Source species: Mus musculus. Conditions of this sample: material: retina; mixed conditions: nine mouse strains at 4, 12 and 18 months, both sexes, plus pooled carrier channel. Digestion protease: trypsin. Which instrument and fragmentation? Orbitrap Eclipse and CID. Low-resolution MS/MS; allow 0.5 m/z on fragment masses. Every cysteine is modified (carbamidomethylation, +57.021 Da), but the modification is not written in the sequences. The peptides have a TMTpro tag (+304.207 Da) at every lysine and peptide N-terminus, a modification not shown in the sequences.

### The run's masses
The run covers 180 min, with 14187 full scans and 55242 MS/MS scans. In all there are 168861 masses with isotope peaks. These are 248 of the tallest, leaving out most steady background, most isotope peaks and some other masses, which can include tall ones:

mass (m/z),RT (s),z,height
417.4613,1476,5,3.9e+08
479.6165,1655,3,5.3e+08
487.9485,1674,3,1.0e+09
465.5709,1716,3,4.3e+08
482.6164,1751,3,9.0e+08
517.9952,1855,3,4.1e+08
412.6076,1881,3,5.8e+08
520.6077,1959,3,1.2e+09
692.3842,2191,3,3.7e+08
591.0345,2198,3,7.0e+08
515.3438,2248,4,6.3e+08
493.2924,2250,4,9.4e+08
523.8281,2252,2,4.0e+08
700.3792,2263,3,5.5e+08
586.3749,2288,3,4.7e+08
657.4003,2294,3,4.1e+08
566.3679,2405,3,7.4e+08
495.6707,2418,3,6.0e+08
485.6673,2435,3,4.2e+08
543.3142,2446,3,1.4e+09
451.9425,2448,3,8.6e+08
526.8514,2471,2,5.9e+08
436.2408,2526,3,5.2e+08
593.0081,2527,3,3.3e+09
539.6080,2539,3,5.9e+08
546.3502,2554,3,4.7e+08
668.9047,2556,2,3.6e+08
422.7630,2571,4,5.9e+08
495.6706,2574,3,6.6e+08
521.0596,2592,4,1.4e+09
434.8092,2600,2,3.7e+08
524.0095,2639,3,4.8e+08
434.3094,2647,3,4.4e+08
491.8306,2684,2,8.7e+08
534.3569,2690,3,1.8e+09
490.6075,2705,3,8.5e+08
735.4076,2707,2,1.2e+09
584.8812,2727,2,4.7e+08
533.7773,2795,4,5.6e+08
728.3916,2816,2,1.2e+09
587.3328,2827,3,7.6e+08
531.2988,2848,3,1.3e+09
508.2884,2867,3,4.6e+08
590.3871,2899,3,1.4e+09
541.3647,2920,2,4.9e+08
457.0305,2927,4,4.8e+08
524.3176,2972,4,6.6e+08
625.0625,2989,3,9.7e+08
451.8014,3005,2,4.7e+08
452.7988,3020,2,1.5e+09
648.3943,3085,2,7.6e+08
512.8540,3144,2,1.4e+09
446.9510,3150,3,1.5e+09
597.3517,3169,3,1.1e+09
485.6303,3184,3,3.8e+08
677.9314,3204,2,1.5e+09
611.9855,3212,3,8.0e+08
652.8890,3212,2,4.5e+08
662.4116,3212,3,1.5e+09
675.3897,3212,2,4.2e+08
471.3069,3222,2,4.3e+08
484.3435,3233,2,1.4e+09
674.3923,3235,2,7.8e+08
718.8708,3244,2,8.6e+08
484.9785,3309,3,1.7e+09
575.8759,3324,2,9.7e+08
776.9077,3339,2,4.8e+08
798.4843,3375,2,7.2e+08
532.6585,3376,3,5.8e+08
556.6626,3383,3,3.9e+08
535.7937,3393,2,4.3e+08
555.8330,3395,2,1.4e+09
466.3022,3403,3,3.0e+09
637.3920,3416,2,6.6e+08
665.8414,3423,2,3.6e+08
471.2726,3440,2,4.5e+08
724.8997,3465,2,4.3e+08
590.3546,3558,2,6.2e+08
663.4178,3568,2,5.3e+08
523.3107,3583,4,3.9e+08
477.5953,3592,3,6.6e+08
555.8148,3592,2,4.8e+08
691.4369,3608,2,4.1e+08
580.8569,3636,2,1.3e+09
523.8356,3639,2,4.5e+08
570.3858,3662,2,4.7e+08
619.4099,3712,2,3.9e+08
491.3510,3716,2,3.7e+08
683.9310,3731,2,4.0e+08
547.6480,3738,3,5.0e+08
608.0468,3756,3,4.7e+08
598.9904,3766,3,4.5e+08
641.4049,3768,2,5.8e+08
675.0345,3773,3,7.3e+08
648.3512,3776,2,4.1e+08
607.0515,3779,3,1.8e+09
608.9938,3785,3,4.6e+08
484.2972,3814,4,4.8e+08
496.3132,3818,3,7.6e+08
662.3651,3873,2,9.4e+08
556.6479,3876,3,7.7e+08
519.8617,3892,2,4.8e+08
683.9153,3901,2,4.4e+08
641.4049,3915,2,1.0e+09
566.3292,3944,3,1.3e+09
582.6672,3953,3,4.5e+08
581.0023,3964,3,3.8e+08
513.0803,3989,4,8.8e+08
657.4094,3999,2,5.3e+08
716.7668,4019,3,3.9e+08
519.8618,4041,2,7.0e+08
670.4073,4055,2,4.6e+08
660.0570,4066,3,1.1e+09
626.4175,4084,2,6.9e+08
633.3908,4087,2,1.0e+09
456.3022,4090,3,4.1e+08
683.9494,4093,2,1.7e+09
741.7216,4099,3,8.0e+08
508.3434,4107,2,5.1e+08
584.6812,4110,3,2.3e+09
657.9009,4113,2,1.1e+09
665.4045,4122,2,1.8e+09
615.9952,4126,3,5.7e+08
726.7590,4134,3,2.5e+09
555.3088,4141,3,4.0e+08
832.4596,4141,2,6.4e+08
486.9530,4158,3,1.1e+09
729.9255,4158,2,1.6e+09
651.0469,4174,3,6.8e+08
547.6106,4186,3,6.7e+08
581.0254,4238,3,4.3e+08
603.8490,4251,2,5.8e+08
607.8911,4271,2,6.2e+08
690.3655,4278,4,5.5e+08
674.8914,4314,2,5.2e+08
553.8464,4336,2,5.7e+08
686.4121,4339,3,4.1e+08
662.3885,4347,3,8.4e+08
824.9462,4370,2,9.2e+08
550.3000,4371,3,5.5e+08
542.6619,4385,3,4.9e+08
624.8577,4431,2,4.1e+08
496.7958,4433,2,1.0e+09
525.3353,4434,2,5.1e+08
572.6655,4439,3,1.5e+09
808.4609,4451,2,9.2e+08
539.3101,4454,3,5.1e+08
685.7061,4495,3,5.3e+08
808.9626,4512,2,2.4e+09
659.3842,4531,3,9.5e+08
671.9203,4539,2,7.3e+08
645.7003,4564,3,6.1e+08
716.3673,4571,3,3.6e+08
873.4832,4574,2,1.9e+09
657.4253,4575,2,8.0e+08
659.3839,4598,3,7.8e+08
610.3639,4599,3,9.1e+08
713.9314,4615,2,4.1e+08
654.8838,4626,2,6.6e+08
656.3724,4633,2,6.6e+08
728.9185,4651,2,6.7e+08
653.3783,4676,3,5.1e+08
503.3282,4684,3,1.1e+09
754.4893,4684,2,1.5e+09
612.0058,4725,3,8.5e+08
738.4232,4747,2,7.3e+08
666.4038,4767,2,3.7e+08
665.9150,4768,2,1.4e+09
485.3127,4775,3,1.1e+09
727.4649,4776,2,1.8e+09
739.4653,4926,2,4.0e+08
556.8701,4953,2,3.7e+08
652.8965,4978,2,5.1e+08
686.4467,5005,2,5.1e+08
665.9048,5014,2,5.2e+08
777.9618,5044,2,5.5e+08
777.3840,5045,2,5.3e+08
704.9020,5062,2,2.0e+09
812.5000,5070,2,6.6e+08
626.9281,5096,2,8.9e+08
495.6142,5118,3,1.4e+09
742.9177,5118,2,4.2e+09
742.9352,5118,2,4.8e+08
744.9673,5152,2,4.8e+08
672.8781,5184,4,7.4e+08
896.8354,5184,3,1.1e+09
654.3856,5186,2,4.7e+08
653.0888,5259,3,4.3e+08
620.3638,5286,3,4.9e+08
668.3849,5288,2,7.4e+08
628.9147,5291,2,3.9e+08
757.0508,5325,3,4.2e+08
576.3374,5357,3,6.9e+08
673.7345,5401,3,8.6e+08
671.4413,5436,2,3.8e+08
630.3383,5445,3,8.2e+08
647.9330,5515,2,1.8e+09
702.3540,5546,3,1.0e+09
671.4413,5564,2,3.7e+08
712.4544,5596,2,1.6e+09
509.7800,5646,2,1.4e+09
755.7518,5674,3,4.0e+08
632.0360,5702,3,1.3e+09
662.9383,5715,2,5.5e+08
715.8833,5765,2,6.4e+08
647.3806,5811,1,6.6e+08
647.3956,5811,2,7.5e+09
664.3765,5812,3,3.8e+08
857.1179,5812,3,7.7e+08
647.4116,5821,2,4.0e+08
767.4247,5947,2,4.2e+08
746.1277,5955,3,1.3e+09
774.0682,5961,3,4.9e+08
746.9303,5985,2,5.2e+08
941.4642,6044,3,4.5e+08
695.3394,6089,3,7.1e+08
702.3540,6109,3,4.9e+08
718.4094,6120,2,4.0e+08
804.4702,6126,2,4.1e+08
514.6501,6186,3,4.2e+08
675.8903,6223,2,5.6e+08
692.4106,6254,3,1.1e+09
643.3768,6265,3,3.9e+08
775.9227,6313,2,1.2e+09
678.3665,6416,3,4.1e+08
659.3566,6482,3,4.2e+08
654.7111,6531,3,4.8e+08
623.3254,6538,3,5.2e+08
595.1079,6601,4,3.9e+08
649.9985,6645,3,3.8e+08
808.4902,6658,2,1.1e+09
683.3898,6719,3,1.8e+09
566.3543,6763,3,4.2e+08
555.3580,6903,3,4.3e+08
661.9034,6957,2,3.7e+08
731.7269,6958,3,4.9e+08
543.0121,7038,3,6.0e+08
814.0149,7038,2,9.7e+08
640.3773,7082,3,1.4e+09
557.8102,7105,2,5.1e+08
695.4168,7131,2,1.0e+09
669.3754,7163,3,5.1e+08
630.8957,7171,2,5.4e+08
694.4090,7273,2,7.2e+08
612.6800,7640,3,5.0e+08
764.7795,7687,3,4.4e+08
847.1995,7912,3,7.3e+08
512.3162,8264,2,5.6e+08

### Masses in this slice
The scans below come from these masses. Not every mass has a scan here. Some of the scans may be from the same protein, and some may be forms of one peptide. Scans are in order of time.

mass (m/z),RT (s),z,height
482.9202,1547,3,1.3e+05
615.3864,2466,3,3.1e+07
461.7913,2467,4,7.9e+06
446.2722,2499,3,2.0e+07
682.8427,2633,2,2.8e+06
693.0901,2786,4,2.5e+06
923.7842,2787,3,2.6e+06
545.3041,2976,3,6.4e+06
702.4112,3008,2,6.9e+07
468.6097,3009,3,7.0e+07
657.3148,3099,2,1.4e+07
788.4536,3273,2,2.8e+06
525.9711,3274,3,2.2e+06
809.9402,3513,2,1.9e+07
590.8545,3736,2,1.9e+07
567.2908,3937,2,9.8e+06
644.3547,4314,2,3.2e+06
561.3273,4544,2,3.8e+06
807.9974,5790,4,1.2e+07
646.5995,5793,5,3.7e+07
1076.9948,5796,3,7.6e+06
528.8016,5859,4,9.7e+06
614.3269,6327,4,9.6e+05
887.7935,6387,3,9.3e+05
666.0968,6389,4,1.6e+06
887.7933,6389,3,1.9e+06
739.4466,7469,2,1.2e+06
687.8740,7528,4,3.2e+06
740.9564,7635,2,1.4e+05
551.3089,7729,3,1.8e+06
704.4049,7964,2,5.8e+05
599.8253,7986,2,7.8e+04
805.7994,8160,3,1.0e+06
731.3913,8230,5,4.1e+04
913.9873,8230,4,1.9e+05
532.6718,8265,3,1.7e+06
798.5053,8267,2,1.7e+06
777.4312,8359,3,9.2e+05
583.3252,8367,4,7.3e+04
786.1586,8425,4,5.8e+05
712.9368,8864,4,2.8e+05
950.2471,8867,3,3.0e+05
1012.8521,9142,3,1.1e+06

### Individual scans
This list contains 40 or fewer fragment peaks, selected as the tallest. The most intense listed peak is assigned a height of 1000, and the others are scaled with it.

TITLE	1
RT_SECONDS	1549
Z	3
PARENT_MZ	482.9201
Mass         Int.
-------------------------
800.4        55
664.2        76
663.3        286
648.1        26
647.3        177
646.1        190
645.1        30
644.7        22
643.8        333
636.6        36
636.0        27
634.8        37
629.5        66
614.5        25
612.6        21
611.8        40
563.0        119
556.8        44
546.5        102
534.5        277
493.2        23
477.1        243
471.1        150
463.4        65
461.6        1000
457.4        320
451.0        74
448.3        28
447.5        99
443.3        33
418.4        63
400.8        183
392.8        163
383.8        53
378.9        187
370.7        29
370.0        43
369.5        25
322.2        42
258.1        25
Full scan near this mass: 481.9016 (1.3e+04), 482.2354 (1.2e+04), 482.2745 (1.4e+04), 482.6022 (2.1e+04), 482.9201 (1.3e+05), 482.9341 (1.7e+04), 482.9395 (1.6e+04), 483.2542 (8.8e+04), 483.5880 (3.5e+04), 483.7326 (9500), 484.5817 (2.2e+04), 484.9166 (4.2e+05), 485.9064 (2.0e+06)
Assigned peaks:
| m/z | ion |
|---|---|
| 392.8 | b4++ |
| 400.8 | y6++ |
| 418.4 | b1 |
| 457.4 | b5++ |
| 463.4 | y3 |
| 477.1 | precursor-H2O+++ |
| 534.5 | y4 |
| 546.5 | b2 |
| 629.5 | b3-H2O |
| 663.3 | y5 |
| 664.2 | y5 13C |
| 800.4 | y6 |
ID: LQTHEAQCR (confidence 99%)
From: Zinc finger and BTB domain-containing protein 4 (Zbtb4, Q5F293)

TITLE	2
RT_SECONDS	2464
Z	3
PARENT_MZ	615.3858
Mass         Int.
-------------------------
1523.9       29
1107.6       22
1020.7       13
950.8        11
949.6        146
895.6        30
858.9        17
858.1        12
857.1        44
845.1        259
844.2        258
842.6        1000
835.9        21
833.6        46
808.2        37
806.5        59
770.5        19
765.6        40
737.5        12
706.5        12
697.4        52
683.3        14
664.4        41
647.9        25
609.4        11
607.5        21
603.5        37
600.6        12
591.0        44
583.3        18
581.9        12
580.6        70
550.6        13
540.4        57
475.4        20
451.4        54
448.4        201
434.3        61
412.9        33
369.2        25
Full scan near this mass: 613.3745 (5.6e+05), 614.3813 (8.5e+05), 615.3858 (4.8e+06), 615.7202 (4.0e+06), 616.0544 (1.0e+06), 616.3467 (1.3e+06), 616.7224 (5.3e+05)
Assigned peaks:
| m/z | ion |
|---|---|
| 369.2 | b1++ |
| 412.9 | b2++ |
| 434.3 | y1-NH3 |
| 448.4 | b3++ |
| 451.4 | y1 |
| 540.4 | b5++ |
| 591.0 | b6++ |
| 607.5 | y3 |
| 647.9 | b8++ |
| 664.4 | y4 |
| 697.4 | b9++ |
| 737.5 | b1 |
| 765.6 | y5 |
| 806.5 | b2-H2O |
| 895.6 | b3 |
| 949.6 | y7 |
| 1020.7 | y8 |
| 1107.6 | y9 |
ID: KSAPSTGGVK (confidence 99%)
From: Histone H3.3 (H3-3a, P84244) (or a close relative)

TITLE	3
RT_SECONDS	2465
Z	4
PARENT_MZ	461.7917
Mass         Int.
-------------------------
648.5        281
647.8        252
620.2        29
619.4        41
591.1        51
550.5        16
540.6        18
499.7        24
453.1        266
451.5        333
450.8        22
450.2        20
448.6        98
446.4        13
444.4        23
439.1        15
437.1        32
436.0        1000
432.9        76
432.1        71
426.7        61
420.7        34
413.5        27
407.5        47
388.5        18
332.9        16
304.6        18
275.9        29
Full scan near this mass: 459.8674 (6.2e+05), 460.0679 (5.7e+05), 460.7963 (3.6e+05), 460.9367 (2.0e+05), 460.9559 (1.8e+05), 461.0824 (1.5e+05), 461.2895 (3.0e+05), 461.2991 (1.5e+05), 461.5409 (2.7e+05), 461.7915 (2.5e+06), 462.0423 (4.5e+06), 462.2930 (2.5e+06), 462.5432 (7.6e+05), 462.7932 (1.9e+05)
Same neutral mass as scan 2, at another charge and at about the same time. Recurring here: scan 2's b3++, b6++, b8++ and y1.
Assigned peaks:
| m/z | ion |
|---|---|
| 275.9 | y2++ |
| 426.7 | y6++ |
| 448.6 | b3++ |
| 451.5 | y1 |
| 591.1 | b6++ |
| 619.4 | b7++ |
| 647.8 | b8++ |
ID: KSAPSTGGVK (confidence 99%)
From: Histone H3.3 (H3-3a, P84244) (or a close relative)

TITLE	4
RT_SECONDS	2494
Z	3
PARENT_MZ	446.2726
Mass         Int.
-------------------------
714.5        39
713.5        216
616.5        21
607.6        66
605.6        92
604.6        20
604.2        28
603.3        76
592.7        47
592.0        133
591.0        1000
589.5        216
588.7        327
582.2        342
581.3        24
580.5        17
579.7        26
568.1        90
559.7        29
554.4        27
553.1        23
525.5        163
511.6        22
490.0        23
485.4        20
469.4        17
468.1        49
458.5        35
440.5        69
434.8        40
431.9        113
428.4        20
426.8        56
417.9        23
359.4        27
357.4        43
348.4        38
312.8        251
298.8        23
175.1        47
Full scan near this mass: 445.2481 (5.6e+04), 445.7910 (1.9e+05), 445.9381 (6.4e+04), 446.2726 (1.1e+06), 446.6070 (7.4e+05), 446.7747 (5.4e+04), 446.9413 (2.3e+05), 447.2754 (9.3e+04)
Assigned peaks:
| m/z | ion |
|---|---|
| 175.1 | y1 |
| 312.8 | b2++ |
| 357.4 | y7++ |
| 359.4 | y3 |
| 458.5 | y4 |
| 490.0 | b6++ |
| 525.5 | b7++ |
| 582.2 | b8++ |
| 616.5 | y6 |
| 713.5 | y7 |
| 714.5 | y7 13C |
ID: YRPGTVALR (confidence 99%)
From: Histone H3.3 (H3-3a, P84244) (or a close relative)

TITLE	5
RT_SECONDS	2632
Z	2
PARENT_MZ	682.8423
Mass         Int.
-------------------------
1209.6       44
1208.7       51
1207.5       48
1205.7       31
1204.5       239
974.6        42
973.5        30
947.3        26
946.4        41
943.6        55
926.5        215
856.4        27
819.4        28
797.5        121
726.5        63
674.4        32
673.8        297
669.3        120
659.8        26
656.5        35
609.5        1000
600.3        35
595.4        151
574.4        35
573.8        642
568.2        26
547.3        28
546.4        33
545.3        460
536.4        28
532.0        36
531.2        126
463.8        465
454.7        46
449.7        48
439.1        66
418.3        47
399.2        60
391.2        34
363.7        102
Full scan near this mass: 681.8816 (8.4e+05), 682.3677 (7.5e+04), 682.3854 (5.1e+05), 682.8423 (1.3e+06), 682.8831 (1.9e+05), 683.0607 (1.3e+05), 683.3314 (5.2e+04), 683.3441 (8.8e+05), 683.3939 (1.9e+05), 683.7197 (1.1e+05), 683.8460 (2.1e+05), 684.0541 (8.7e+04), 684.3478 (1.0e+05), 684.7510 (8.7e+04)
Assigned peaks:
| m/z | ion |
|---|---|
| 363.7 | b5++ |
| 418.3 | b1 |
| 439.1 | y4 |
| 463.8 | b7++ |
| 545.3 | b8++ |
| 568.2 | y5 |
| 573.8 | b9++ |
| 609.5 | b10++ |
| 669.3 | b4 |
| 673.8 | precursor-H2O++ |
| 726.5 | b5 |
| 797.5 | b6 |
| 926.5 | b7 |
ID: IGGHGAEYGAE (confidence 99%)
From: Hemoglobin subunit alpha (Hba, P01942) (or a close relative)

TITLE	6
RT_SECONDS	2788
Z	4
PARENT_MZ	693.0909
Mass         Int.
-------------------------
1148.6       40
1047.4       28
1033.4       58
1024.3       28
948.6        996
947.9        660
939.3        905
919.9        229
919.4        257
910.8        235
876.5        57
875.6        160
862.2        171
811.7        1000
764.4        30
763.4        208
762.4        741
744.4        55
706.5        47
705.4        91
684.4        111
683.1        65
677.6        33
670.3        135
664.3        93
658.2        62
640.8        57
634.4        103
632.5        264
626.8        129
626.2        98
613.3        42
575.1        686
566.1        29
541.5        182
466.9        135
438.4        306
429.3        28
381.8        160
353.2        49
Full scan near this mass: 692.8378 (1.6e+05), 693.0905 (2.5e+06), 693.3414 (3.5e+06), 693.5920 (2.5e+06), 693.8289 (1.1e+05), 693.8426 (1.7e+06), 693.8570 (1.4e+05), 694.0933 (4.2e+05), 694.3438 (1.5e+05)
Assigned peaks:
| m/z | ion |
|---|---|
| 353.2 | b4++ |
| 381.8 | b5++ |
| 438.4 | b6++ |
| 466.9 | b7++ |
| 541.5 | y15+++ |
| 575.1 | y16+++ or b9++ |
| 632.5 | y18+++ |
| 634.4 | b3 |
| 670.3 | y19+++ |
| 705.4 | b4 |
| 706.5 | b4 13C |
| 762.4 | b5 |
| 763.4 | b5 13C |
| 811.7 | y15++ |
| 862.2 | y16++ |
| 875.6 | b6 |
| 876.5 | b6 13C |
| 919.4 | y17++ |
| 947.9 | y18++ |
| 1033.4 | y20++ |
| 1047.4 | b8 |
ID: AEEAGIGDTPNQEDQAAGHVTQAR (confidence 90%)
From: a variant or close relative of Microtubule-associated protein tau (Mapt, P10637)

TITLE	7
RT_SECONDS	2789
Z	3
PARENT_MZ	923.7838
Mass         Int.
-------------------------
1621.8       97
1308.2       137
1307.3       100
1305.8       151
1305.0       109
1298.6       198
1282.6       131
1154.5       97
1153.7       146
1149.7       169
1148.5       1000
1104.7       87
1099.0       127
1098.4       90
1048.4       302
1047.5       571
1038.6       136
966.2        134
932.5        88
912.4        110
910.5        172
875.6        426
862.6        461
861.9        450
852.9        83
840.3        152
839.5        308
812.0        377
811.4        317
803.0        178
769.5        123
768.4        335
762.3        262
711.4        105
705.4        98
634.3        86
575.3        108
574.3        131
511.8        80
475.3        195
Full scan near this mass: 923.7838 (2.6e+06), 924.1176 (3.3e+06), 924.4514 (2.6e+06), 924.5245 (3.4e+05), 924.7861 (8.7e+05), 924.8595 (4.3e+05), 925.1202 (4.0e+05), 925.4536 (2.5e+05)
Same neutral mass as scan 6, at another charge and at about the same time. Recurring here: scan 6's b3, b4, b5, b6, b8, y15++ and y16++.
Assigned peaks:
| m/z | ion |
|---|---|
| 475.3 | y4 |
| 574.3 | y5 |
| 634.3 | b3 |
| 705.4 | b4 |
| 711.4 | y6 |
| 762.3 | b5 |
| 768.4 | y7 |
| 769.5 | y7 13C |
| 811.4 | y15++ |
| 839.5 | y8 |
| 840.3 | y8 13C |
| 852.9 | y16-H2O++ |
| 861.9 | y16++ |
| 875.6 | b6 |
| 910.5 | y9 |
| 932.5 | b7 |
| 966.2 | b16++ |
| 1038.6 | y10 |
| 1047.5 | b8 |
| 1048.4 | b8 13C |
| 1099.0 | b19++ |
| 1148.5 | b9 or b20++ |
| 1153.7 | y11 |
| 1154.5 | y11 13C |
| 1282.6 | y12 |
| 1298.6 | b23++ |
| 1621.8 | y15 |
ID: AEEAGIGDTPNQEDQAAGHVTQAR (confidence 99%)
From: a variant or close relative of Microtubule-associated protein tau (Mapt, P10637)

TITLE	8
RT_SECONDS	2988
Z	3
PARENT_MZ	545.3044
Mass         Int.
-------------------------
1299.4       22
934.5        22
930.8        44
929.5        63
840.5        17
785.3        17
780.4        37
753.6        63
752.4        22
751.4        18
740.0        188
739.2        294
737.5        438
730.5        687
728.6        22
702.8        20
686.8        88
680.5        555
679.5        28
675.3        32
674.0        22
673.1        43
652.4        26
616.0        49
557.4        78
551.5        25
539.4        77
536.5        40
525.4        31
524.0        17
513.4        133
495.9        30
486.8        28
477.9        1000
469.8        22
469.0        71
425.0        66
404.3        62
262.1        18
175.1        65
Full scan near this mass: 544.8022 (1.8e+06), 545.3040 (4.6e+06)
Assigned peaks:
| m/z | ion |
|---|---|
| 175.1 | y1 |
| 404.3 | b1 |
| 469.0 | y9-H2O++ |
| 477.9 | y9++ |
| 551.5 | b2 |
| 557.4 | y5 |
| 616.0 | y11++ |
| 652.4 | a3 |
| 673.1 | b10++ |
| 680.5 | b3 |
| 730.5 | b11++ |
| 752.4 | y7-H2O |
ID: VFEPSGRPAVDR (confidence 99%)
From: Retinal-specific phospholipid-transporting ATPase ABCA4 (Abca4, O35600)

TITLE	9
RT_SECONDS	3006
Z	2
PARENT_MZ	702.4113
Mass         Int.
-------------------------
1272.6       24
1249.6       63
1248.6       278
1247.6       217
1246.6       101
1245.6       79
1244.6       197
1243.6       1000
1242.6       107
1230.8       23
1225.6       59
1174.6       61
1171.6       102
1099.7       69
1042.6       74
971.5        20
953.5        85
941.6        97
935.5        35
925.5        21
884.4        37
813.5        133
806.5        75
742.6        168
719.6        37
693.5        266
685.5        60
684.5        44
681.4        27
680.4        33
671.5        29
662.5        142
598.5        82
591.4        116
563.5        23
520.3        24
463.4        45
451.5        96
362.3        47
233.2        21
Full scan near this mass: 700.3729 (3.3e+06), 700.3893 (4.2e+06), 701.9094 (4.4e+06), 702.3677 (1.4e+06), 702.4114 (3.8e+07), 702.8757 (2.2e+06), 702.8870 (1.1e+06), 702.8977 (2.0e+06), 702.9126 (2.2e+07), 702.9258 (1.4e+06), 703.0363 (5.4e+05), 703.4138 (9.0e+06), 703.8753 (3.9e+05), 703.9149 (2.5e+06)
Assigned peaks:
| m/z | ion |
|---|---|
| 362.3 | b1 |
| 451.5 | y1 |
| 463.4 | b2 |
| 520.3 | b3 |
| 591.4 | b4 |
| 598.5 | y2 |
| 662.5 | b5 |
| 685.5 | y3 |
| 693.5 | precursor-H2O++ |
| 719.6 | b6 |
| 742.6 | y4 |
| 806.5 | b7 |
| 813.5 | y5 |
| 925.5 | a8 |
| 935.5 | b8-H2O |
| 941.6 | y7 |
| 953.5 | b8 |
| 1042.6 | y8 |
ID: GTGAAGSFK (confidence 99%)
From: Histone H1.1 (H1-1, P43275)

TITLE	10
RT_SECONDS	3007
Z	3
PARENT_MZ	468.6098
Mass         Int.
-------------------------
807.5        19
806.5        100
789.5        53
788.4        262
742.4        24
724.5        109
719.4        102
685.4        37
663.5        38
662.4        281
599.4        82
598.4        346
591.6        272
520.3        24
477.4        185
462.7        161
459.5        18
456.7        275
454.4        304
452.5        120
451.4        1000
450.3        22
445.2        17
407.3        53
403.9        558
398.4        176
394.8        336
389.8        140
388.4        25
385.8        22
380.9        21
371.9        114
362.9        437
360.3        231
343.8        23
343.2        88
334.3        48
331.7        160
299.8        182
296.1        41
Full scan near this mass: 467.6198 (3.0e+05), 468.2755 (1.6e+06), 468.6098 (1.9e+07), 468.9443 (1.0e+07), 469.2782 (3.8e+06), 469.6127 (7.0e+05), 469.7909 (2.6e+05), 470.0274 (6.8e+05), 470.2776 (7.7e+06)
The same neutral mass as scan 9, at another charge and at about the same time. The peaks in common include scan 9's b3, b5, b6, b7, y1, y2, y3 and y4.
Assigned peaks:
| m/z | ion |
|---|---|
| 296.1 | b4++ |
| 299.8 | y2++ |
| 331.7 | b5++ |
| 334.3 | a1 |
| 343.2 | y3++ |
| 360.3 | b6++ |
| 362.9 | y4-H2O++ |
| 371.9 | y4++ |
| 394.8 | b7-H2O++ |
| 398.4 | y5-H2O++ |
| 403.9 | b7++ |
| 407.3 | y5++ |
| 451.4 | y1 |
| 452.5 | y1 13C |
| 477.4 | b8++ |
| 520.3 | b3 |
| 598.4 | y2 |
| 599.4 | y2 13C |
| 662.4 | b5 |
| 663.5 | b5 13C |
| 685.4 | y3 |
| 719.4 | b6 |
| 724.5 | y4-H2O |
| 742.4 | y4 |
| 788.4 | b7-H2O |
| 789.5 | b7-H2O 13C |
| 806.5 | b7 |
| 807.5 | b7 13C |
ID: GTGAAGSFK (confidence 99%)
From: Histone H1.1 (H1-1, P43275)

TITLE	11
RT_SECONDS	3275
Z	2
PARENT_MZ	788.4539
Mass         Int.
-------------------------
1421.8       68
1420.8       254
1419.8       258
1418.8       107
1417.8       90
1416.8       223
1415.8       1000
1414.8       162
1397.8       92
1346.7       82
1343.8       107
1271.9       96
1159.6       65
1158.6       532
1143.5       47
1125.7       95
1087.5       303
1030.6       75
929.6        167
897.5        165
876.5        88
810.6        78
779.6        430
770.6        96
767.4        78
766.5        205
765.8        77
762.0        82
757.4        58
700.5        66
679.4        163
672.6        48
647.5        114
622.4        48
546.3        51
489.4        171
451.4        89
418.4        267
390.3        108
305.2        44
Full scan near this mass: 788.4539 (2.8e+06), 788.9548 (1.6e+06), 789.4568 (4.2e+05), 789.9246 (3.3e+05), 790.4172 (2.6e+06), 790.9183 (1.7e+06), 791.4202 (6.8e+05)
Assigned peaks:
| m/z | ion |
|---|---|
| 390.3 | a1 |
| 418.4 | b1 |
| 451.4 | y1 |
| 489.4 | b2 |
| 546.3 | b3 |
| 622.4 | y3 |
| 647.5 | b4 |
| 679.4 | y4 |
| 766.5 | y5 |
| 767.4 | y5 13C |
| 779.6 | precursor-H2O++ |
| 810.6 | b5 |
| 897.5 | b6 |
| 929.6 | y6 |
| 1030.6 | y7 |
| 1087.5 | y8 |
| 1125.7 | b9 |
| 1158.6 | y9 |
| 1159.6 | y9 13C |
ID: LAGTYSGGNK (confidence 99%)
From: Retinal-specific phospholipid-transporting ATPase ABCA4 (Abca4, O35600)

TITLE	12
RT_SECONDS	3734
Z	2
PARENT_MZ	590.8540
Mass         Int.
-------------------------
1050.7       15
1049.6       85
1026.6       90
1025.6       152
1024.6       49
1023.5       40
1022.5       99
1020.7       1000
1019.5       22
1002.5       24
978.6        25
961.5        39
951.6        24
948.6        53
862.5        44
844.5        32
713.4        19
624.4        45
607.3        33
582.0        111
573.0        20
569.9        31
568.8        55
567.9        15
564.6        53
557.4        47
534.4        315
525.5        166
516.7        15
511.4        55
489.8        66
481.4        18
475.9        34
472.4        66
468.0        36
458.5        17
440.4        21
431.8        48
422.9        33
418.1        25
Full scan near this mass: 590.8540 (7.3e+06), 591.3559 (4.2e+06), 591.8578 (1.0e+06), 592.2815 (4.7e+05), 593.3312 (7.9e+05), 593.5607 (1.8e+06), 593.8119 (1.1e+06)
Assigned peaks:
| m/z | ion |
|---|---|
| 525.5 | b7++ |
| 557.4 | y6 |
| 582.0 | precursor-H2O++ |
| 607.3 | b2-NH3 |
| 624.4 | b2 |
| 862.5 | b5-NH3 |
| 961.5 | b6-NH3 |
| 978.6 | b6 |
| 1049.6 | b7 |
| 1050.7 | b7 13C |
ID: YRPGTVAL (confidence 99%)
From: Histone H3.3 (H3-3a, P84244) (or a close relative)

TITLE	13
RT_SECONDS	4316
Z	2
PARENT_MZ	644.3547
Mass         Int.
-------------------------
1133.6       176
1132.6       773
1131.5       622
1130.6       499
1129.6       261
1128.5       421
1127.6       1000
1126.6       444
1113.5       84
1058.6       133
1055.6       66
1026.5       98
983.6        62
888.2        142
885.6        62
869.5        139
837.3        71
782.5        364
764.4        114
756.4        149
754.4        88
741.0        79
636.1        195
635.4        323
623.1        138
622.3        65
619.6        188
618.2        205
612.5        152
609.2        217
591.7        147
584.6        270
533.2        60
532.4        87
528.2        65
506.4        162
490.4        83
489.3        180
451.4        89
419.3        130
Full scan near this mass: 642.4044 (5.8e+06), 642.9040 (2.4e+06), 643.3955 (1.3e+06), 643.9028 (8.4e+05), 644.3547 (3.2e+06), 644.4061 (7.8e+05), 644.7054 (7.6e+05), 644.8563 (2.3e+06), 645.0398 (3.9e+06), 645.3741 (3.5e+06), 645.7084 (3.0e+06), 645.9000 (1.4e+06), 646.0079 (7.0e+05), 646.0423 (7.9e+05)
Assigned peaks:
| m/z | ion |
|---|---|
| 419.3 | b1 |
| 489.3 | y4-NH3 |
| 506.4 | y4 |
| 532.4 | b2 |
| 635.4 | precursor-H2O++ |
| 756.4 | y6 |
| 782.5 | b4 |
| 869.5 | y7 |
| 1026.5 | b6 |
| 1113.5 | b7 |
ID: NLSYPFSR (confidence 99%)
From: Anoctamin-2 (Ano2, Q8CFW1)

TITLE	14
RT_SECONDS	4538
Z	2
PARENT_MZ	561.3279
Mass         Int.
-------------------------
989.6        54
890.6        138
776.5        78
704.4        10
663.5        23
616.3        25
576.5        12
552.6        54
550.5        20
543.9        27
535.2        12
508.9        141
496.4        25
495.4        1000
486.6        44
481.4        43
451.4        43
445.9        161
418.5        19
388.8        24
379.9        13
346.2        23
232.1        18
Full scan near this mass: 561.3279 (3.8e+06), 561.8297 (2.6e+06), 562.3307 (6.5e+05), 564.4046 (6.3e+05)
Assigned peaks:
| m/z | ion |
|---|---|
| 232.1 | y2 |
| 346.2 | y3 |
| 576.5 | b3 |
| 663.5 | b4 |
| 704.4 | y7 |
| 776.5 | b5 |
| 890.6 | b6 |
| 989.6 | b7 |
ID: IGTSINVN (confidence 99%)
From: Predicted gene, 63526 (Gm63526, A0A9L6KDU2)

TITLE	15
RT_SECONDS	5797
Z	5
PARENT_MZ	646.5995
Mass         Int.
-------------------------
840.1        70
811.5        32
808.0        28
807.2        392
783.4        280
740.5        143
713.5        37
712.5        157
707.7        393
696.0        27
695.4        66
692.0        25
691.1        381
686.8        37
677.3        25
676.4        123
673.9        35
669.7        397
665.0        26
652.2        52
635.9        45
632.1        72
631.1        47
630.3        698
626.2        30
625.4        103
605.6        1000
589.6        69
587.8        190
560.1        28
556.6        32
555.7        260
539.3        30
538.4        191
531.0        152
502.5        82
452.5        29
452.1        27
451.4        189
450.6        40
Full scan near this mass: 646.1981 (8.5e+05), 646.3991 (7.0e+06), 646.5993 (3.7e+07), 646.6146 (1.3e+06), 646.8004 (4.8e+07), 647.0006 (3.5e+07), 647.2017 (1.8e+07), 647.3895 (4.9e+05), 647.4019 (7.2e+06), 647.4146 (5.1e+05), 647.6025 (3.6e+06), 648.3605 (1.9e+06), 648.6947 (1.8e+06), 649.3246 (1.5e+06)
Assigned peaks:
| m/z | ion |
|---|---|
| 451.4 | y1 |
| 538.4 | y2 |
| 539.3 | y2 13C |
| 625.4 | y3 |
| 669.7 | b4++ |
| 707.7 | b12+++ |
| 712.5 | y4 |
| 713.5 | y4 13C |
| 740.5 | b13+++ |
| 783.4 | b14+++ |
| 807.2 | b15+++ |
| 811.5 | y5 |
ID: KKPAGPSVSELIVQAVSSSK (confidence 99%)
From: Histone H1.1 (H1-1, P43275)

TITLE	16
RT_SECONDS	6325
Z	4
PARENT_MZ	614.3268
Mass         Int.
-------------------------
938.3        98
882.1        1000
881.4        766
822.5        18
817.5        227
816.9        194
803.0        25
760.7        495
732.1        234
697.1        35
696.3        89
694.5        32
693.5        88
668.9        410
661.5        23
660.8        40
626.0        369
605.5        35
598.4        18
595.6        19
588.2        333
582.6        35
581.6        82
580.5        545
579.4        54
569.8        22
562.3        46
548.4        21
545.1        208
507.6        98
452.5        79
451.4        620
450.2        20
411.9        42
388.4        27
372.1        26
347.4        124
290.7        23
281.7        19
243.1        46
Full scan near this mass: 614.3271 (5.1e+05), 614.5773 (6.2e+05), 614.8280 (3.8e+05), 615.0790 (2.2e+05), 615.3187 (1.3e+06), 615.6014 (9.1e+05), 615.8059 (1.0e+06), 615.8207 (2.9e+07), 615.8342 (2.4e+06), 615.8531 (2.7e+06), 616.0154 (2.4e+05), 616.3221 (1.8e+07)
Assigned peaks:
| m/z | ion |
|---|---|
| 290.7 | y2++ |
| 347.4 | y3++ |
| 411.9 | y4++ |
| 451.4 | y1 |
| 452.5 | y1 13C |
| 562.3 | y2-H2O |
| 580.5 | y2 |
| 581.6 | y2 13C |
| 660.8 | b8++ |
| 693.5 | y3 |
| 694.5 | y3 13C |
| 696.3 | b3 or b9++ |
| 732.1 | b10++ |
| 760.7 | b11++ |
| 816.9 | b12++ |
| 822.5 | y4 |
| 881.4 | b13++ |
| 938.3 | b14++ |
ID: DEFEHNLMAAGLELEK (confidence 99%)
From: Anoctamin-2 (Ano2, Q8CFW1)

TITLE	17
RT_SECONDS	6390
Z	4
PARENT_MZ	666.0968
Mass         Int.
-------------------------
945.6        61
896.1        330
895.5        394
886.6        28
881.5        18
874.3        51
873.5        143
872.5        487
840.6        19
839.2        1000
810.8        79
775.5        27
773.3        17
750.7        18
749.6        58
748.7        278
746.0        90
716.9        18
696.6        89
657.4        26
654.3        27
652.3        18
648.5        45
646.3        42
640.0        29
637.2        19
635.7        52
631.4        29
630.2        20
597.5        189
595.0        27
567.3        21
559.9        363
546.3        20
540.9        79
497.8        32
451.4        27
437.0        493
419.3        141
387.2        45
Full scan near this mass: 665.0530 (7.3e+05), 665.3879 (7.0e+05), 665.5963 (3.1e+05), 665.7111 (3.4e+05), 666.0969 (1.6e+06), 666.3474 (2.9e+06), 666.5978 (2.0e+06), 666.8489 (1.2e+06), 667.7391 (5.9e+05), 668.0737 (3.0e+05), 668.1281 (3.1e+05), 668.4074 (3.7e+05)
Assigned peaks:
| m/z | ion |
|---|---|
| 419.3 | y3 |
| 437.0 | y7++ |
| 646.3 | y5 |
| 696.6 | b9++ |
| 746.0 | b10++ |
| 775.5 | y6 |
| 839.2 | b12++ |
| 872.5 | y7 |
| 873.5 | y7 13C |
| 895.5 | b13++ |
ID: FEAHPNDLYVEGLPENIPFR (confidence 99%)
From: General transcription factor II-I (Gtf2i, Q9ESZ8)

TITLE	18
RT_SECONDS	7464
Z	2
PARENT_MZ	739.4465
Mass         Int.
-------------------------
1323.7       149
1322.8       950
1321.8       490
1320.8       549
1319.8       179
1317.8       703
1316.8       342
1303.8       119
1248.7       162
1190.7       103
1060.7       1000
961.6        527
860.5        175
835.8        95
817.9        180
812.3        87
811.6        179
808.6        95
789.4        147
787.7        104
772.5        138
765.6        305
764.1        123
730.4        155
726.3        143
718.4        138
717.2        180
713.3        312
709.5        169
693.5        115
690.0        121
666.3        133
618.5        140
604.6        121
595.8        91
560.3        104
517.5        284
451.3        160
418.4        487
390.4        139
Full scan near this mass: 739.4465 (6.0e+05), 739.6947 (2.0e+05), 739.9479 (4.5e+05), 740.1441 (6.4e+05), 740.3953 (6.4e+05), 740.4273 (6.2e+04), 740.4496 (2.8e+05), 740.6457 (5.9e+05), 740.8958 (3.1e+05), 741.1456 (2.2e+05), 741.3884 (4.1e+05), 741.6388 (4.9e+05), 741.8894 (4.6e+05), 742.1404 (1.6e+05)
Assigned peaks:
| m/z | ion |
|---|---|
| 390.4 | a1 |
| 418.4 | b1 |
| 517.5 | b2 |
| 618.5 | b3 |
| 713.3 | y6 |
| 730.4 | precursor-H2O++ |
| 765.6 | b4 |
| 860.5 | y7 |
| 961.6 | y8 |
| 1060.7 | y9 |
| 1190.7 | b8 |
| 1303.8 | b9 |
ID: LVTFPWAALR (confidence 99%)
From: Leucine-rich repeat, immunoglobulin-like domain and transmembrane domain-containing protein 1 (Lrit1, Q8K099)

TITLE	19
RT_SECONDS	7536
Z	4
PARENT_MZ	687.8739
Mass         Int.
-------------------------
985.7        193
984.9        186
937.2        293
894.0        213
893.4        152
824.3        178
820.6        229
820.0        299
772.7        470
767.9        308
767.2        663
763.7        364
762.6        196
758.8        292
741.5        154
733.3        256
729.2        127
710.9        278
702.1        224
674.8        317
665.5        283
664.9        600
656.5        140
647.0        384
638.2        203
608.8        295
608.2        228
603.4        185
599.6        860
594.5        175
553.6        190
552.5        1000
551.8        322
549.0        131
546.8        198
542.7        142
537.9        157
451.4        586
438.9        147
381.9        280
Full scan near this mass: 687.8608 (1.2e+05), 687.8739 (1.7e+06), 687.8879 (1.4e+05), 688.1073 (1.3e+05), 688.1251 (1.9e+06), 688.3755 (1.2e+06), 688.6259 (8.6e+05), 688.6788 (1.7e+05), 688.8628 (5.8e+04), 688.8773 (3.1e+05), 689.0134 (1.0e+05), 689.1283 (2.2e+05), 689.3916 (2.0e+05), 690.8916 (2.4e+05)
Assigned peaks:
| m/z | ion |
|---|---|
| 381.9 | y4++ |
| 438.9 | y5++ |
| 451.4 | y1 |
| 552.5 | y2 |
| 553.6 | y2 13C |
| 594.5 | b3 |
| 603.4 | y8++ |
| 647.0 | y9++ |
| 664.9 | b9++ |
| 665.5 | y3 |
| 710.9 | y10++ |
| 729.2 | b10++ |
| 741.5 | b4 |
| 762.6 | y4 |
| 763.7 | b11-H2O++ |
| 767.9 | y11++ |
| 772.7 | b11++ |
| 820.0 | b12-H2O++ |
| 824.3 | y12++ |
| 893.4 | b13++ |
| 937.2 | b14++ |
ID: TTSFCNSLIQSLESNPLTK (confidence 99%)
From: Retinal-specific phospholipid-transporting ATPase ABCA4 (Abca4, O35600)

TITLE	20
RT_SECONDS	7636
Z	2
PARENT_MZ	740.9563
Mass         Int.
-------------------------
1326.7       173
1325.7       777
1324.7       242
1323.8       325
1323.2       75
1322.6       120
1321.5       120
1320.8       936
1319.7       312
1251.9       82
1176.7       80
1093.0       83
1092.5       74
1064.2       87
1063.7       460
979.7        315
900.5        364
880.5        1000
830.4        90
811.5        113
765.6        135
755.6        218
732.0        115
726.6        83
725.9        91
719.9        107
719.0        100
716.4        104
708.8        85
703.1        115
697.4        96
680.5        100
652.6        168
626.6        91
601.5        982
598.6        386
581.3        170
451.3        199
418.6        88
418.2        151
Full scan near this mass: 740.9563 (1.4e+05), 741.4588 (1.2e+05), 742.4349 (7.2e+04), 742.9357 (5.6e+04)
Assigned peaks:
| m/z | ion |
|---|---|
| 418.2 | b1 |
| 581.3 | b2 |
| 601.5 | y5 |
| 652.6 | b3 |
| 716.4 | y6 |
| 732.0 | precursor-H2O++ |
| 765.6 | b4 |
| 811.5 | y7-H2O |
| 880.5 | b5 |
| 900.5 | y8 |
| 979.7 | b6 |
| 1063.7 | y9 |
| 1092.5 | b7 |
ID: LYALDVLLTR (confidence 99%)
From: Chromatin-remodeling ATPase INO80 (Ino80, Q6ZPV2)

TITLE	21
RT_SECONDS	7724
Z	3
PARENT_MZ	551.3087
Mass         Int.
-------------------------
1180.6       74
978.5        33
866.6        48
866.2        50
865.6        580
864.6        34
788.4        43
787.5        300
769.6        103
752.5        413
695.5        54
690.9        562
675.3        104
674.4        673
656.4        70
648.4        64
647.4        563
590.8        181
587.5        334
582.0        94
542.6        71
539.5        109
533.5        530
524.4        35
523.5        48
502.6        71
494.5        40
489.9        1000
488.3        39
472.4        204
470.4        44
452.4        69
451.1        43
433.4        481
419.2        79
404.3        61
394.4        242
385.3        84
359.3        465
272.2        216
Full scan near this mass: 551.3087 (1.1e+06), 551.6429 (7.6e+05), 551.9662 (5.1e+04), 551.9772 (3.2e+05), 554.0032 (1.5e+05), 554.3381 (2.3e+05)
Assigned peaks:
| m/z | ion |
|---|---|
| 272.2 | y2 |
| 359.3 | y3 |
| 385.3 | y7-H2O++ |
| 394.4 | y7++ |
| 433.4 | b5++ |
| 451.1 | y8++ |
| 452.4 | b1 |
| 470.4 | y9-H2O++ |
| 472.4 | y4 |
| 489.9 | b6++ |
| 533.5 | b7++ |
| 582.0 | b8-H2O++ |
| 587.5 | y5 |
| 590.8 | b8++ |
| 647.4 | b9++ |
| 656.4 | y6-H2O |
| 674.4 | y6 |
| 675.3 | y6 13C |
| 690.9 | b10++ |
| 695.5 | b3 |
| 752.5 | b4 |
| 769.6 | y7-H2O |
| 787.5 | y7 |
| 788.4 | y7 13C |
| 865.6 | b5 |
| 978.5 | b6 |
| 1180.6 | b8 |
ID: FWGGILSDLSPR (confidence 99%)
From: Retinal-specific phospholipid-transporting ATPase ABCA4 (Abca4, O35600)

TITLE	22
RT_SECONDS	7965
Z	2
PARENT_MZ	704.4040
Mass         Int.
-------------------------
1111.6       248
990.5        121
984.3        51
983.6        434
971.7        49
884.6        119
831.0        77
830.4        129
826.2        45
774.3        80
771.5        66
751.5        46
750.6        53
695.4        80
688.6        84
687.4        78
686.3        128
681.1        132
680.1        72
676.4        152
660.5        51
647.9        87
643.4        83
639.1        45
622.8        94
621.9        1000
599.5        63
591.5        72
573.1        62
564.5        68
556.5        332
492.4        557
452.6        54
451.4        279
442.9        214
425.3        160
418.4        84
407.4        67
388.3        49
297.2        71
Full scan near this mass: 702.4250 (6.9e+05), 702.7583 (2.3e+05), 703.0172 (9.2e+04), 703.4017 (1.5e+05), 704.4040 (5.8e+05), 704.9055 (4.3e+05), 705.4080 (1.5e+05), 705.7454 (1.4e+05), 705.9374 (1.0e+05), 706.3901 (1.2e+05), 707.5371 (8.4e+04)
Assigned peaks:
| m/z | ion |
|---|---|
| 297.2 | y2 |
| 418.4 | b1 |
| 425.3 | y3 |
| 643.4 | b4 |
| 695.4 | precursor-H2O++ |
| 771.5 | b5 |
| 884.6 | b6 |
| 983.6 | b7 |
| 990.5 | y9 |
| 1111.6 | b8 |
ID: LAGPQLVQMF (confidence 99%)
From: 26S proteasome regulatory subunit 6A (Psmc3, O88685)

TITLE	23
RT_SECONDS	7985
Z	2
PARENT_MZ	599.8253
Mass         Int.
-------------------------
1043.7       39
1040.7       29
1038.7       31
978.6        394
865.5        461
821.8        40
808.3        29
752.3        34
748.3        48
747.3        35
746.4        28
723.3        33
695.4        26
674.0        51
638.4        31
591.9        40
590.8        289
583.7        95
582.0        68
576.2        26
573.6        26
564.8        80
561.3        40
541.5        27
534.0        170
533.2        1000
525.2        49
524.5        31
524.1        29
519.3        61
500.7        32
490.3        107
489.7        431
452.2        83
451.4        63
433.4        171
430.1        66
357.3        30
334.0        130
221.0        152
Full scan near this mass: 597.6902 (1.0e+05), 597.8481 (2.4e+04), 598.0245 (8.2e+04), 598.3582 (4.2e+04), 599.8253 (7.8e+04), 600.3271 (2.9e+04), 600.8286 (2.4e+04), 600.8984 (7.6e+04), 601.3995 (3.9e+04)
Compared with scan 21, this peptide measures about 453.27 Da lighter. The peaks in common include that scan's b1, b3, b4, b5 and b6. Shifted by that mass: scan 21's y6 to 221.0 (y2 here), y7 to 334.0 (y3 here).
Assigned peaks:
| m/z | ion |
|---|---|
| 221.0 | y2 |
| 334.0 | y3 |
| 452.2 | b1 |
| 561.3 | y6 |
| 590.8 | precursor-H2O++ |
| 638.4 | b2 |
| 695.4 | b3 |
| 747.3 | y7 |
| 752.3 | b4 |
| 865.5 | b5 |
| 978.6 | b6 |
ID: FWGGILSD (confidence 99%)
From: Retinal-specific phospholipid-transporting ATPase ABCA4 (Abca4, O35600)

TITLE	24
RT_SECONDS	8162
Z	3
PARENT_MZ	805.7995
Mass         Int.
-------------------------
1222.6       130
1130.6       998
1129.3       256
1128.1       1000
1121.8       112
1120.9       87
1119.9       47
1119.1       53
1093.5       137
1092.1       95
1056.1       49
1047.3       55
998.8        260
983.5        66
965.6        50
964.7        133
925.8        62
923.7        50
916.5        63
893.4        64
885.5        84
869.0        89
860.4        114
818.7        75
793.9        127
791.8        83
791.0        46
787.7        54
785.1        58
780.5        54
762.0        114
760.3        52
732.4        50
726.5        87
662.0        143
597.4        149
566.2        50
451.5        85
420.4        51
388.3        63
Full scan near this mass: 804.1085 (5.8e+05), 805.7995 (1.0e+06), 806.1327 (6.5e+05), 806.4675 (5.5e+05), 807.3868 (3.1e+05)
Assigned peaks:
| m/z | ion |
|---|---|
| 420.4 | b1 |
| 566.2 | y4 |
| 597.4 | b5++ |
| 662.0 | b6++ |
| 726.5 | b7++ |
| 762.0 | b8++ |
| 780.5 | y6 |
| 818.7 | b9++ |
| 860.4 | b10-H2O++ or b10-NH3++ |
| 869.0 | b10++ |
| 885.5 | y12++ |
| 893.4 | y7 |
| 916.5 | b11-H2O++ |
| 925.8 | b11++ |
| 964.7 | y8 |
| 965.6 | y8 13C |
| 998.8 | y14++ |
| 1093.5 | y9 |
| 1222.6 | y10 |
ID: DILKDEEALTLFLMR (confidence 99%)
From: Retinal-specific phospholipid-transporting ATPase ABCA4 (Abca4, O35600)

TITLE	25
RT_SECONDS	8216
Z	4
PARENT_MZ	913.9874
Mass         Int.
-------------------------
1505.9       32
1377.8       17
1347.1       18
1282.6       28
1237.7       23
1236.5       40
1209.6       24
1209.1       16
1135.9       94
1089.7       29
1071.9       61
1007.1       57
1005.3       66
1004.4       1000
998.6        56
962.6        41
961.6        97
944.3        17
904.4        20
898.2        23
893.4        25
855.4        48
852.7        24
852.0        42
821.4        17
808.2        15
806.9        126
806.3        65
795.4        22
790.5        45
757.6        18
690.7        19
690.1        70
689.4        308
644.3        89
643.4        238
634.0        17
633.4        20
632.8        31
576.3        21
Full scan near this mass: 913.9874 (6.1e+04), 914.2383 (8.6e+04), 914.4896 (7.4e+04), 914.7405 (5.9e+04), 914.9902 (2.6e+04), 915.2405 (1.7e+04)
Assigned peaks:
| m/z | ion |
|---|---|
| 576.3 | b5++ |
| 643.4 | y6 |
| 644.3 | y6 13C |
| 689.4 | b7++ |
| 790.5 | y7 |
| 852.0 | b10++ |
| 904.4 | y8 |
| 961.6 | y9 |
| 962.6 | y9 13C |
| 1007.1 | b13++ |
| 1071.9 | b14++ |
| 1089.7 | y10 |
| 1135.9 | b15++ |
| 1236.5 | y11 |
| 1237.7 | y11 13C |
| 1377.8 | b7 |
| 1505.9 | b21++ |
ID: SPKDDLLPDLNPVEQFFQGNFPGSVQR (confidence 99%)
From: Retinal-specific phospholipid-transporting ATPase ABCA4 (Abca4, O35600)

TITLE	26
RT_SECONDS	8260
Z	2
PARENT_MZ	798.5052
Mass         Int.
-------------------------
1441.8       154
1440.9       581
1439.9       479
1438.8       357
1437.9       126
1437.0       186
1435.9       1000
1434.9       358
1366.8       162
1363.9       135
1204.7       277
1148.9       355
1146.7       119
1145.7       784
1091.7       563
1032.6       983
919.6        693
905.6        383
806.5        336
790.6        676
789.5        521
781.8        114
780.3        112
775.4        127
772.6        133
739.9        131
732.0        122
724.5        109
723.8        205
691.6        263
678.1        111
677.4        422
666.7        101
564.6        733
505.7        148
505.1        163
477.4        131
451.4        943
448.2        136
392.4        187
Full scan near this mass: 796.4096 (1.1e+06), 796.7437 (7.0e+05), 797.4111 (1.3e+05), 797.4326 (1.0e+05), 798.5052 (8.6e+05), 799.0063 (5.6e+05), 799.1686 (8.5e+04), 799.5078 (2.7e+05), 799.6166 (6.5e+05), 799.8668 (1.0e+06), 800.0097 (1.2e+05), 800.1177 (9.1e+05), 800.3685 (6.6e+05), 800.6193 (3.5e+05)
Assigned peaks:
| m/z | ion |
|---|---|
| 392.4 | b1 |
| 451.4 | y1 |
| 477.4 | a2 |
| 505.1 | b2 |
| 564.6 | y2 |
| 677.4 | y3 |
| 691.6 | b3 |
| 772.6 | y4-H2O |
| 789.5 | precursor-H2O++ |
| 790.6 | y4 |
| 806.5 | b4 |
| 905.6 | y5 |
| 919.6 | b5 |
| 1032.6 | b6 |
| 1091.7 | y6 |
| 1145.7 | b7 |
| 1146.7 | b7 13C |
| 1204.7 | y7 |
ID: SIWDLLLK (confidence 95%); else SLWDILLK (confidence 5%)
I/L variants: identical fragment masses.
From: Retinal-specific phospholipid-transporting ATPase ABCA4 (Abca4, O35600) (or a close relative)

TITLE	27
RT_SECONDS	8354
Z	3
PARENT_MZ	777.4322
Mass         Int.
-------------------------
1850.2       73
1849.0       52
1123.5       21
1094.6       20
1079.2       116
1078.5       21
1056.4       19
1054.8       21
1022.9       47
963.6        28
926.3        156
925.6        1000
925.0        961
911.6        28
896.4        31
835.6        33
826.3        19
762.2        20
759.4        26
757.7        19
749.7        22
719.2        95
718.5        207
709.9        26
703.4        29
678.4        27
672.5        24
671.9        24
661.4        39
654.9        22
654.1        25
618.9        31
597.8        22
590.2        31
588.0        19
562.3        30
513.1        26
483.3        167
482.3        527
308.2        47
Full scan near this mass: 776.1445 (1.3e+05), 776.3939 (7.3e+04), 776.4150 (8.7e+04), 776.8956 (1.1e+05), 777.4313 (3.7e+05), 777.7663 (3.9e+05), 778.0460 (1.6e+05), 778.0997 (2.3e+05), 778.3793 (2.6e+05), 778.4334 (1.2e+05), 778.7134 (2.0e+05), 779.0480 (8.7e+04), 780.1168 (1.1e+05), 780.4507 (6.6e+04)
Assigned peaks:
| m/z | ion |
|---|---|
| 482.3 | y4 |
| 483.3 | y4 13C |
| 562.3 | b8++ |
| 618.9 | b9++ |
| 654.1 | y12++ |
| 678.4 | y6-NH3 |
| 718.5 | b11++ |
| 925.0 | b15++ |
| 1078.5 | b18++ |
| 1094.6 | y10 |
| 1123.5 | b8 |
| 1849.0 | b15 |
ID: ANDYANAVLQALSNVPPLR (confidence 90%)
From: Ubiquitin carboxyl-terminal hydrolase 39 (Usp39, Q3TIX9)

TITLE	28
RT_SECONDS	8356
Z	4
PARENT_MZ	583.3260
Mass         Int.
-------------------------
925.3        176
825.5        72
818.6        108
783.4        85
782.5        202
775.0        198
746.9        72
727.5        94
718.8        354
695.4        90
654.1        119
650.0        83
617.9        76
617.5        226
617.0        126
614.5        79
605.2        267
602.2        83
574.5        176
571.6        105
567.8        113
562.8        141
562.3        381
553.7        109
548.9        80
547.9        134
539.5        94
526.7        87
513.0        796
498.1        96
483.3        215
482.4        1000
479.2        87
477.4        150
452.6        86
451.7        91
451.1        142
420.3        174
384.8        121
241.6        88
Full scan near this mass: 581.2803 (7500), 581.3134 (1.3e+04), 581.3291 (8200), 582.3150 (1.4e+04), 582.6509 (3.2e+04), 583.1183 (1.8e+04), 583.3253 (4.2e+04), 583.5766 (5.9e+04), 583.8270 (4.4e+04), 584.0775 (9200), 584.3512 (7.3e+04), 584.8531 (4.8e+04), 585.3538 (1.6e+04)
Same neutral mass as scan 27, in a different charge state and at about the same time. Recurring here: scan 27's b8++, b11++, y4 and y12++.
Assigned peaks:
| m/z | ion |
|---|---|
| 241.6 | y4++ |
| 482.4 | y4 |
| 483.3 | y4 13C |
| 513.0 | b7++ |
| 547.9 | y10++ |
| 562.3 | b8++ |
| 605.2 | b3 |
| 654.1 | y12++ |
| 695.4 | y6 |
| 718.8 | b11++ |
| 746.9 | y14++ |
| 775.0 | b12++ |
| 782.5 | y7 |
| 783.4 | y7 13C |
| 818.6 | b13++ |
ID: ANDYANAVLQALSNVPPLR (confidence 99%)
From: Ubiquitin carboxyl-terminal hydrolase 39 (Usp39, Q3TIX9)

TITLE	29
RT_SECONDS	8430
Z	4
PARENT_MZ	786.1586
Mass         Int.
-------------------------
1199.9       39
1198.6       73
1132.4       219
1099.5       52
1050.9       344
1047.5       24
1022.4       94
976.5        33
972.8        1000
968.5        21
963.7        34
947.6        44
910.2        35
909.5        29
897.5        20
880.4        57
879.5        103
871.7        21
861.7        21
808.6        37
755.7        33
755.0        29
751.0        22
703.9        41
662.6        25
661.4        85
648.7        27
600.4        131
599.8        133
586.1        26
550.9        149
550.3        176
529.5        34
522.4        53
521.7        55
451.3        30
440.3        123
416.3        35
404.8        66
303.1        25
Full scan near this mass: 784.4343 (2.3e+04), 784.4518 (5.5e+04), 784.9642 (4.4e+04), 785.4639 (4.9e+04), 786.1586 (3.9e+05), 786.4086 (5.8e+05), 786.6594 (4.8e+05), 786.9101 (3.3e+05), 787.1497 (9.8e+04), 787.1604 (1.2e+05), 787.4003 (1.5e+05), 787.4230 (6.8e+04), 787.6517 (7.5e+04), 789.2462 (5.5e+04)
Assigned peaks:
| m/z | ion |
|---|---|
| 303.1 | y2 |
| 416.3 | y3 |
| 440.3 | b5++ |
| 550.3 | b7++ |
| 599.8 | b8++ |
| 600.4 | y5 |
| 661.4 | b3 |
| 879.5 | b5 |
| 880.4 | b5 13C |
| 972.8 | y17++ |
| 976.5 | y8 |
| 1022.4 | y18++ |
| 1047.5 | y9 |
| 1050.9 | y19++ |
| 1099.5 | b7 |
| 1132.4 | y20++ |
| 1198.6 | b8 |
ID: VEQFAYGVPDLELTDIACSEALLQR (confidence 99%)
From: Retinal-specific phospholipid-transporting ATPase ABCA4 (Abca4, O35600)

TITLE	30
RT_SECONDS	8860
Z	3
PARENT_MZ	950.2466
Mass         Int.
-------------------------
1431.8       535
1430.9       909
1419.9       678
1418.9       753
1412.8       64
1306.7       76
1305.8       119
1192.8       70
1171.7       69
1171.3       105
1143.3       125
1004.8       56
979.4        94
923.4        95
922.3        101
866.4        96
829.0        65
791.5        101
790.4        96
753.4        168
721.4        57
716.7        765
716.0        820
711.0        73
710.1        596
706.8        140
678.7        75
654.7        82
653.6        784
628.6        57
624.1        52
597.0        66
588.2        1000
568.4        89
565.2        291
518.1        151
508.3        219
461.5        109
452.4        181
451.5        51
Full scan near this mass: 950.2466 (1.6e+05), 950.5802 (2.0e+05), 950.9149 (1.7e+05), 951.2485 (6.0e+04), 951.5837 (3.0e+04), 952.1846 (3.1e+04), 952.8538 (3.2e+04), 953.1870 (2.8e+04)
Assigned peaks:
| m/z | ion |
|---|---|
| 451.5 | y1 |
| 461.5 | b6++ |
| 508.3 | y2 |
| 518.1 | b7++ |
| 565.2 | y3 |
| 568.4 | y9++ or b8++ |
| 597.0 | b9++ |
| 653.6 | b10++ |
| 710.1 | b11++ |
| 716.0 | y12++ |
| 721.4 | b4 |
| 790.4 | b5-H2O |
| 791.5 | y5 |
| 829.0 | y14++ |
| 1171.3 | b21++ |
| 1192.8 | b9 |
| 1305.8 | b10 |
| 1306.7 | b10 13C |
| 1412.8 | y12-H2O |
| 1418.9 | b11 |
| 1419.9 | b11 13C |
| 1430.9 | y12 |
| 1431.8 | y12 13C |
ID: TTTLSILTGLLPPTSGTVLIGGK (confidence 99%)
From: Retinal-specific phospholipid-transporting ATPase ABCA4 (Abca4, O35600)

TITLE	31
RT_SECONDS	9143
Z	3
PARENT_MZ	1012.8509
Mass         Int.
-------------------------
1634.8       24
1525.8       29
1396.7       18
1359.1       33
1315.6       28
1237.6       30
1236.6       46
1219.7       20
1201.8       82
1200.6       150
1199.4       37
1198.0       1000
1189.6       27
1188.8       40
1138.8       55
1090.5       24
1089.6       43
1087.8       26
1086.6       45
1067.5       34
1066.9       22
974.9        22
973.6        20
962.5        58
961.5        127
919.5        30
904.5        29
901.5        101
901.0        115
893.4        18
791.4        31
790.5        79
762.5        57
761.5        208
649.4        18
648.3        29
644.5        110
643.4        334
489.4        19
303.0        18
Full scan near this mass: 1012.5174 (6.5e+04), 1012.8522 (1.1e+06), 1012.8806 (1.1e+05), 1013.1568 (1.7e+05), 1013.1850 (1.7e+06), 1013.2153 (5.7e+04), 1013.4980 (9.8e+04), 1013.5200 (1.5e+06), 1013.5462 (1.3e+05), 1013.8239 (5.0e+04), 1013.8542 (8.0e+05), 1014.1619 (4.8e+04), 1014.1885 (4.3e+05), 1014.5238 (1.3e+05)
Against scan 25, this peptide measures about 616.39 Da lighter. Recurring here: scan 25's y6, y7, y8, y9, y10 and y11. Shifted by that mass, divided by the ion's charge: that scan's b7 to 761.5 (b4 here), b21++ to 1198.0 (b18++ here).
Assigned peaks:
| m/z | ion |
|---|---|
| 489.4 | y4 |
| 643.4 | y6 |
| 644.5 | y6 13C |
| 648.3 | b3 |
| 761.5 | b4 |
| 762.5 | b4 13C |
| 790.5 | y7 |
| 791.4 | y7 13C |
| 901.0 | b13++ |
| 904.5 | y8 |
| 961.5 | y9 |
| 962.5 | y9 13C |
| 973.6 | b6 |
| 1067.5 | b16++ |
| 1086.6 | b7 |
| 1087.8 | b7 13C |
| 1089.6 | y10 |
| 1090.5 | y10 13C |
| 1138.8 | y20++ |
| 1188.8 | b18-H2O++ |
| 1198.0 | b18++ |
| 1200.6 | b8 |
| 1201.8 | b8 13C |
| 1236.6 | y11 |
| 1237.6 | y11 13C |
| 1396.7 | b10 |
| 1525.8 | b11 |
ID: DDLLPDLNPVEQFFQGNFPGSVQR (confidence 99%)
From: Retinal-specific phospholipid-transporting ATPase ABCA4 (Abca4, O35600)

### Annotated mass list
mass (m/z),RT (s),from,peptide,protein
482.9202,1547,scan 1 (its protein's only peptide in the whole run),LQTHEAQCR,Zbtb4 (rests on one peptide)
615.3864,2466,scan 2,KSAPSTGGVK,H3-3a (or a close relative)
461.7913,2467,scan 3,KSAPSTGGVK,H3-3a (or a close relative)
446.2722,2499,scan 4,YRPGTVALR,H3-3a (or a close relative)
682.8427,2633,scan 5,IGGHGAEYGAE,Hba (or a close relative)
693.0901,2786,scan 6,AEEAGIGDTPNQEDQAAGHVTQAR,a variant or close relative of Mapt
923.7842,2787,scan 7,AEEAGIGDTPNQEDQAAGHVTQAR,a variant or close relative of Mapt
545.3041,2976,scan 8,VFEPSGRPAVDR,Abca4
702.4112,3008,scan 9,GTGAAGSFK,H1-1
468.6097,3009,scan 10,GTGAAGSFK,H1-1
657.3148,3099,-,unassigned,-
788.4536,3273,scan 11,LAGTYSGGNK,Abca4
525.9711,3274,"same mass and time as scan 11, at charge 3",LAGTYSGGNK,Abca4
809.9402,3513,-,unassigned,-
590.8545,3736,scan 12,YRPGTVAL,H3-3a (or a close relative)
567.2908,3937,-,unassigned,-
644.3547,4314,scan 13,NLSYPFSR,Ano2
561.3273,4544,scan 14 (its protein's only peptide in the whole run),IGTSINVN,"Predicted gene, 63526 (A0A9L6KDU2) (rests on one peptide)"
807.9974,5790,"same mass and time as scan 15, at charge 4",KKPAGPSVSELIVQAVSSSK,H1-1
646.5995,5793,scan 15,KKPAGPSVSELIVQAVSSSK,H1-1
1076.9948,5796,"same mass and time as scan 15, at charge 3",KKPAGPSVSELIVQAVSSSK,H1-1
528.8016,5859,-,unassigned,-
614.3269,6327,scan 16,DEFEHNLMAAGLELEK,Ano2
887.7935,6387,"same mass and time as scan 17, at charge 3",FEAHPNDLYVEGLPENIPFR,Gtf2i
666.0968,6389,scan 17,FEAHPNDLYVEGLPENIPFR,Gtf2i
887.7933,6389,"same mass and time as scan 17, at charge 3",FEAHPNDLYVEGLPENIPFR,Gtf2i
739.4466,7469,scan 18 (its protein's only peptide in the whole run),LVTFPWAALR,Lrit1 (rests on one peptide)
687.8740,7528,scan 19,TTSFCNSLIQSLESNPLTK,Abca4
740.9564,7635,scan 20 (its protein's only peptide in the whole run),LYALDVLLTR,Ino80 (rests on one peptide)
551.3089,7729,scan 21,FWGGILSDLSPR,Abca4
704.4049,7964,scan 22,LAGPQLVQMF,Psmc3
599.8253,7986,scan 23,FWGGILSD,Abca4
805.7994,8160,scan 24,DILKDEEALTLFLMR,Abca4
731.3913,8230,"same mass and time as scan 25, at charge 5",SPKDDLLPDLNPVEQFFQGNFPGSVQR,Abca4
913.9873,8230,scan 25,SPKDDLLPDLNPVEQFFQGNFPGSVQR,Abca4
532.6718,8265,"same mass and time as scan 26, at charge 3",SIWDLLLK,Abca4 (or a close relative)
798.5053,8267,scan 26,SIWDLLLK,Abca4 (or a close relative)
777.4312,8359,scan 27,ANDYANAVLQALSNVPPLR,Usp39
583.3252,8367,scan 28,ANDYANAVLQALSNVPPLR,Usp39
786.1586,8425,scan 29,VEQFAYGVPDLELTDIACSEALLQR,Abca4
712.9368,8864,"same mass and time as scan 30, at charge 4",TTTLSILTGLLPPTSGTVLIGGK,Abca4
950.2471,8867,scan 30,TTTLSILTGLLPPTSGTVLIGGK,Abca4
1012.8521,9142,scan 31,DDLLPDLNPVEQFFQGNFPGSVQR,Abca4

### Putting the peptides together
- Scans 2, 3, 4 and 12: 3 peptides of Histone H3.3 (H3-3a, P84244). These scans cover residues 28-37 and 42-50 of its 136 residues. Each could also come from a close relative.
- Scans 8, 11, 19, 21, 23, 24, 25, 26, 29, 30 and 31: 11 peptides of Retinal-specific phospholipid-transporting ATPase ABCA4 (Abca4, O35600). These scans cover residues 155-169, 188-212, 272-283, 366-384, 937-948, 970-992, 1099-1106, 2066-2075 and 2172-2198 of its 2310 residues. 1 of the peptides could also come from a close relative.
- Scans 9, 10 and 15: 2 peptides of Histone H1.1 (H1-1, P43275). These scans cover residues 35-54 and 100-108 of its 213 residues.
- Scans 13 and 16: 2 peptides of Anoctamin-2 (Ano2, Q8CFW1). These scans cover residues 160-175 and 250-257 of its 1002 residues.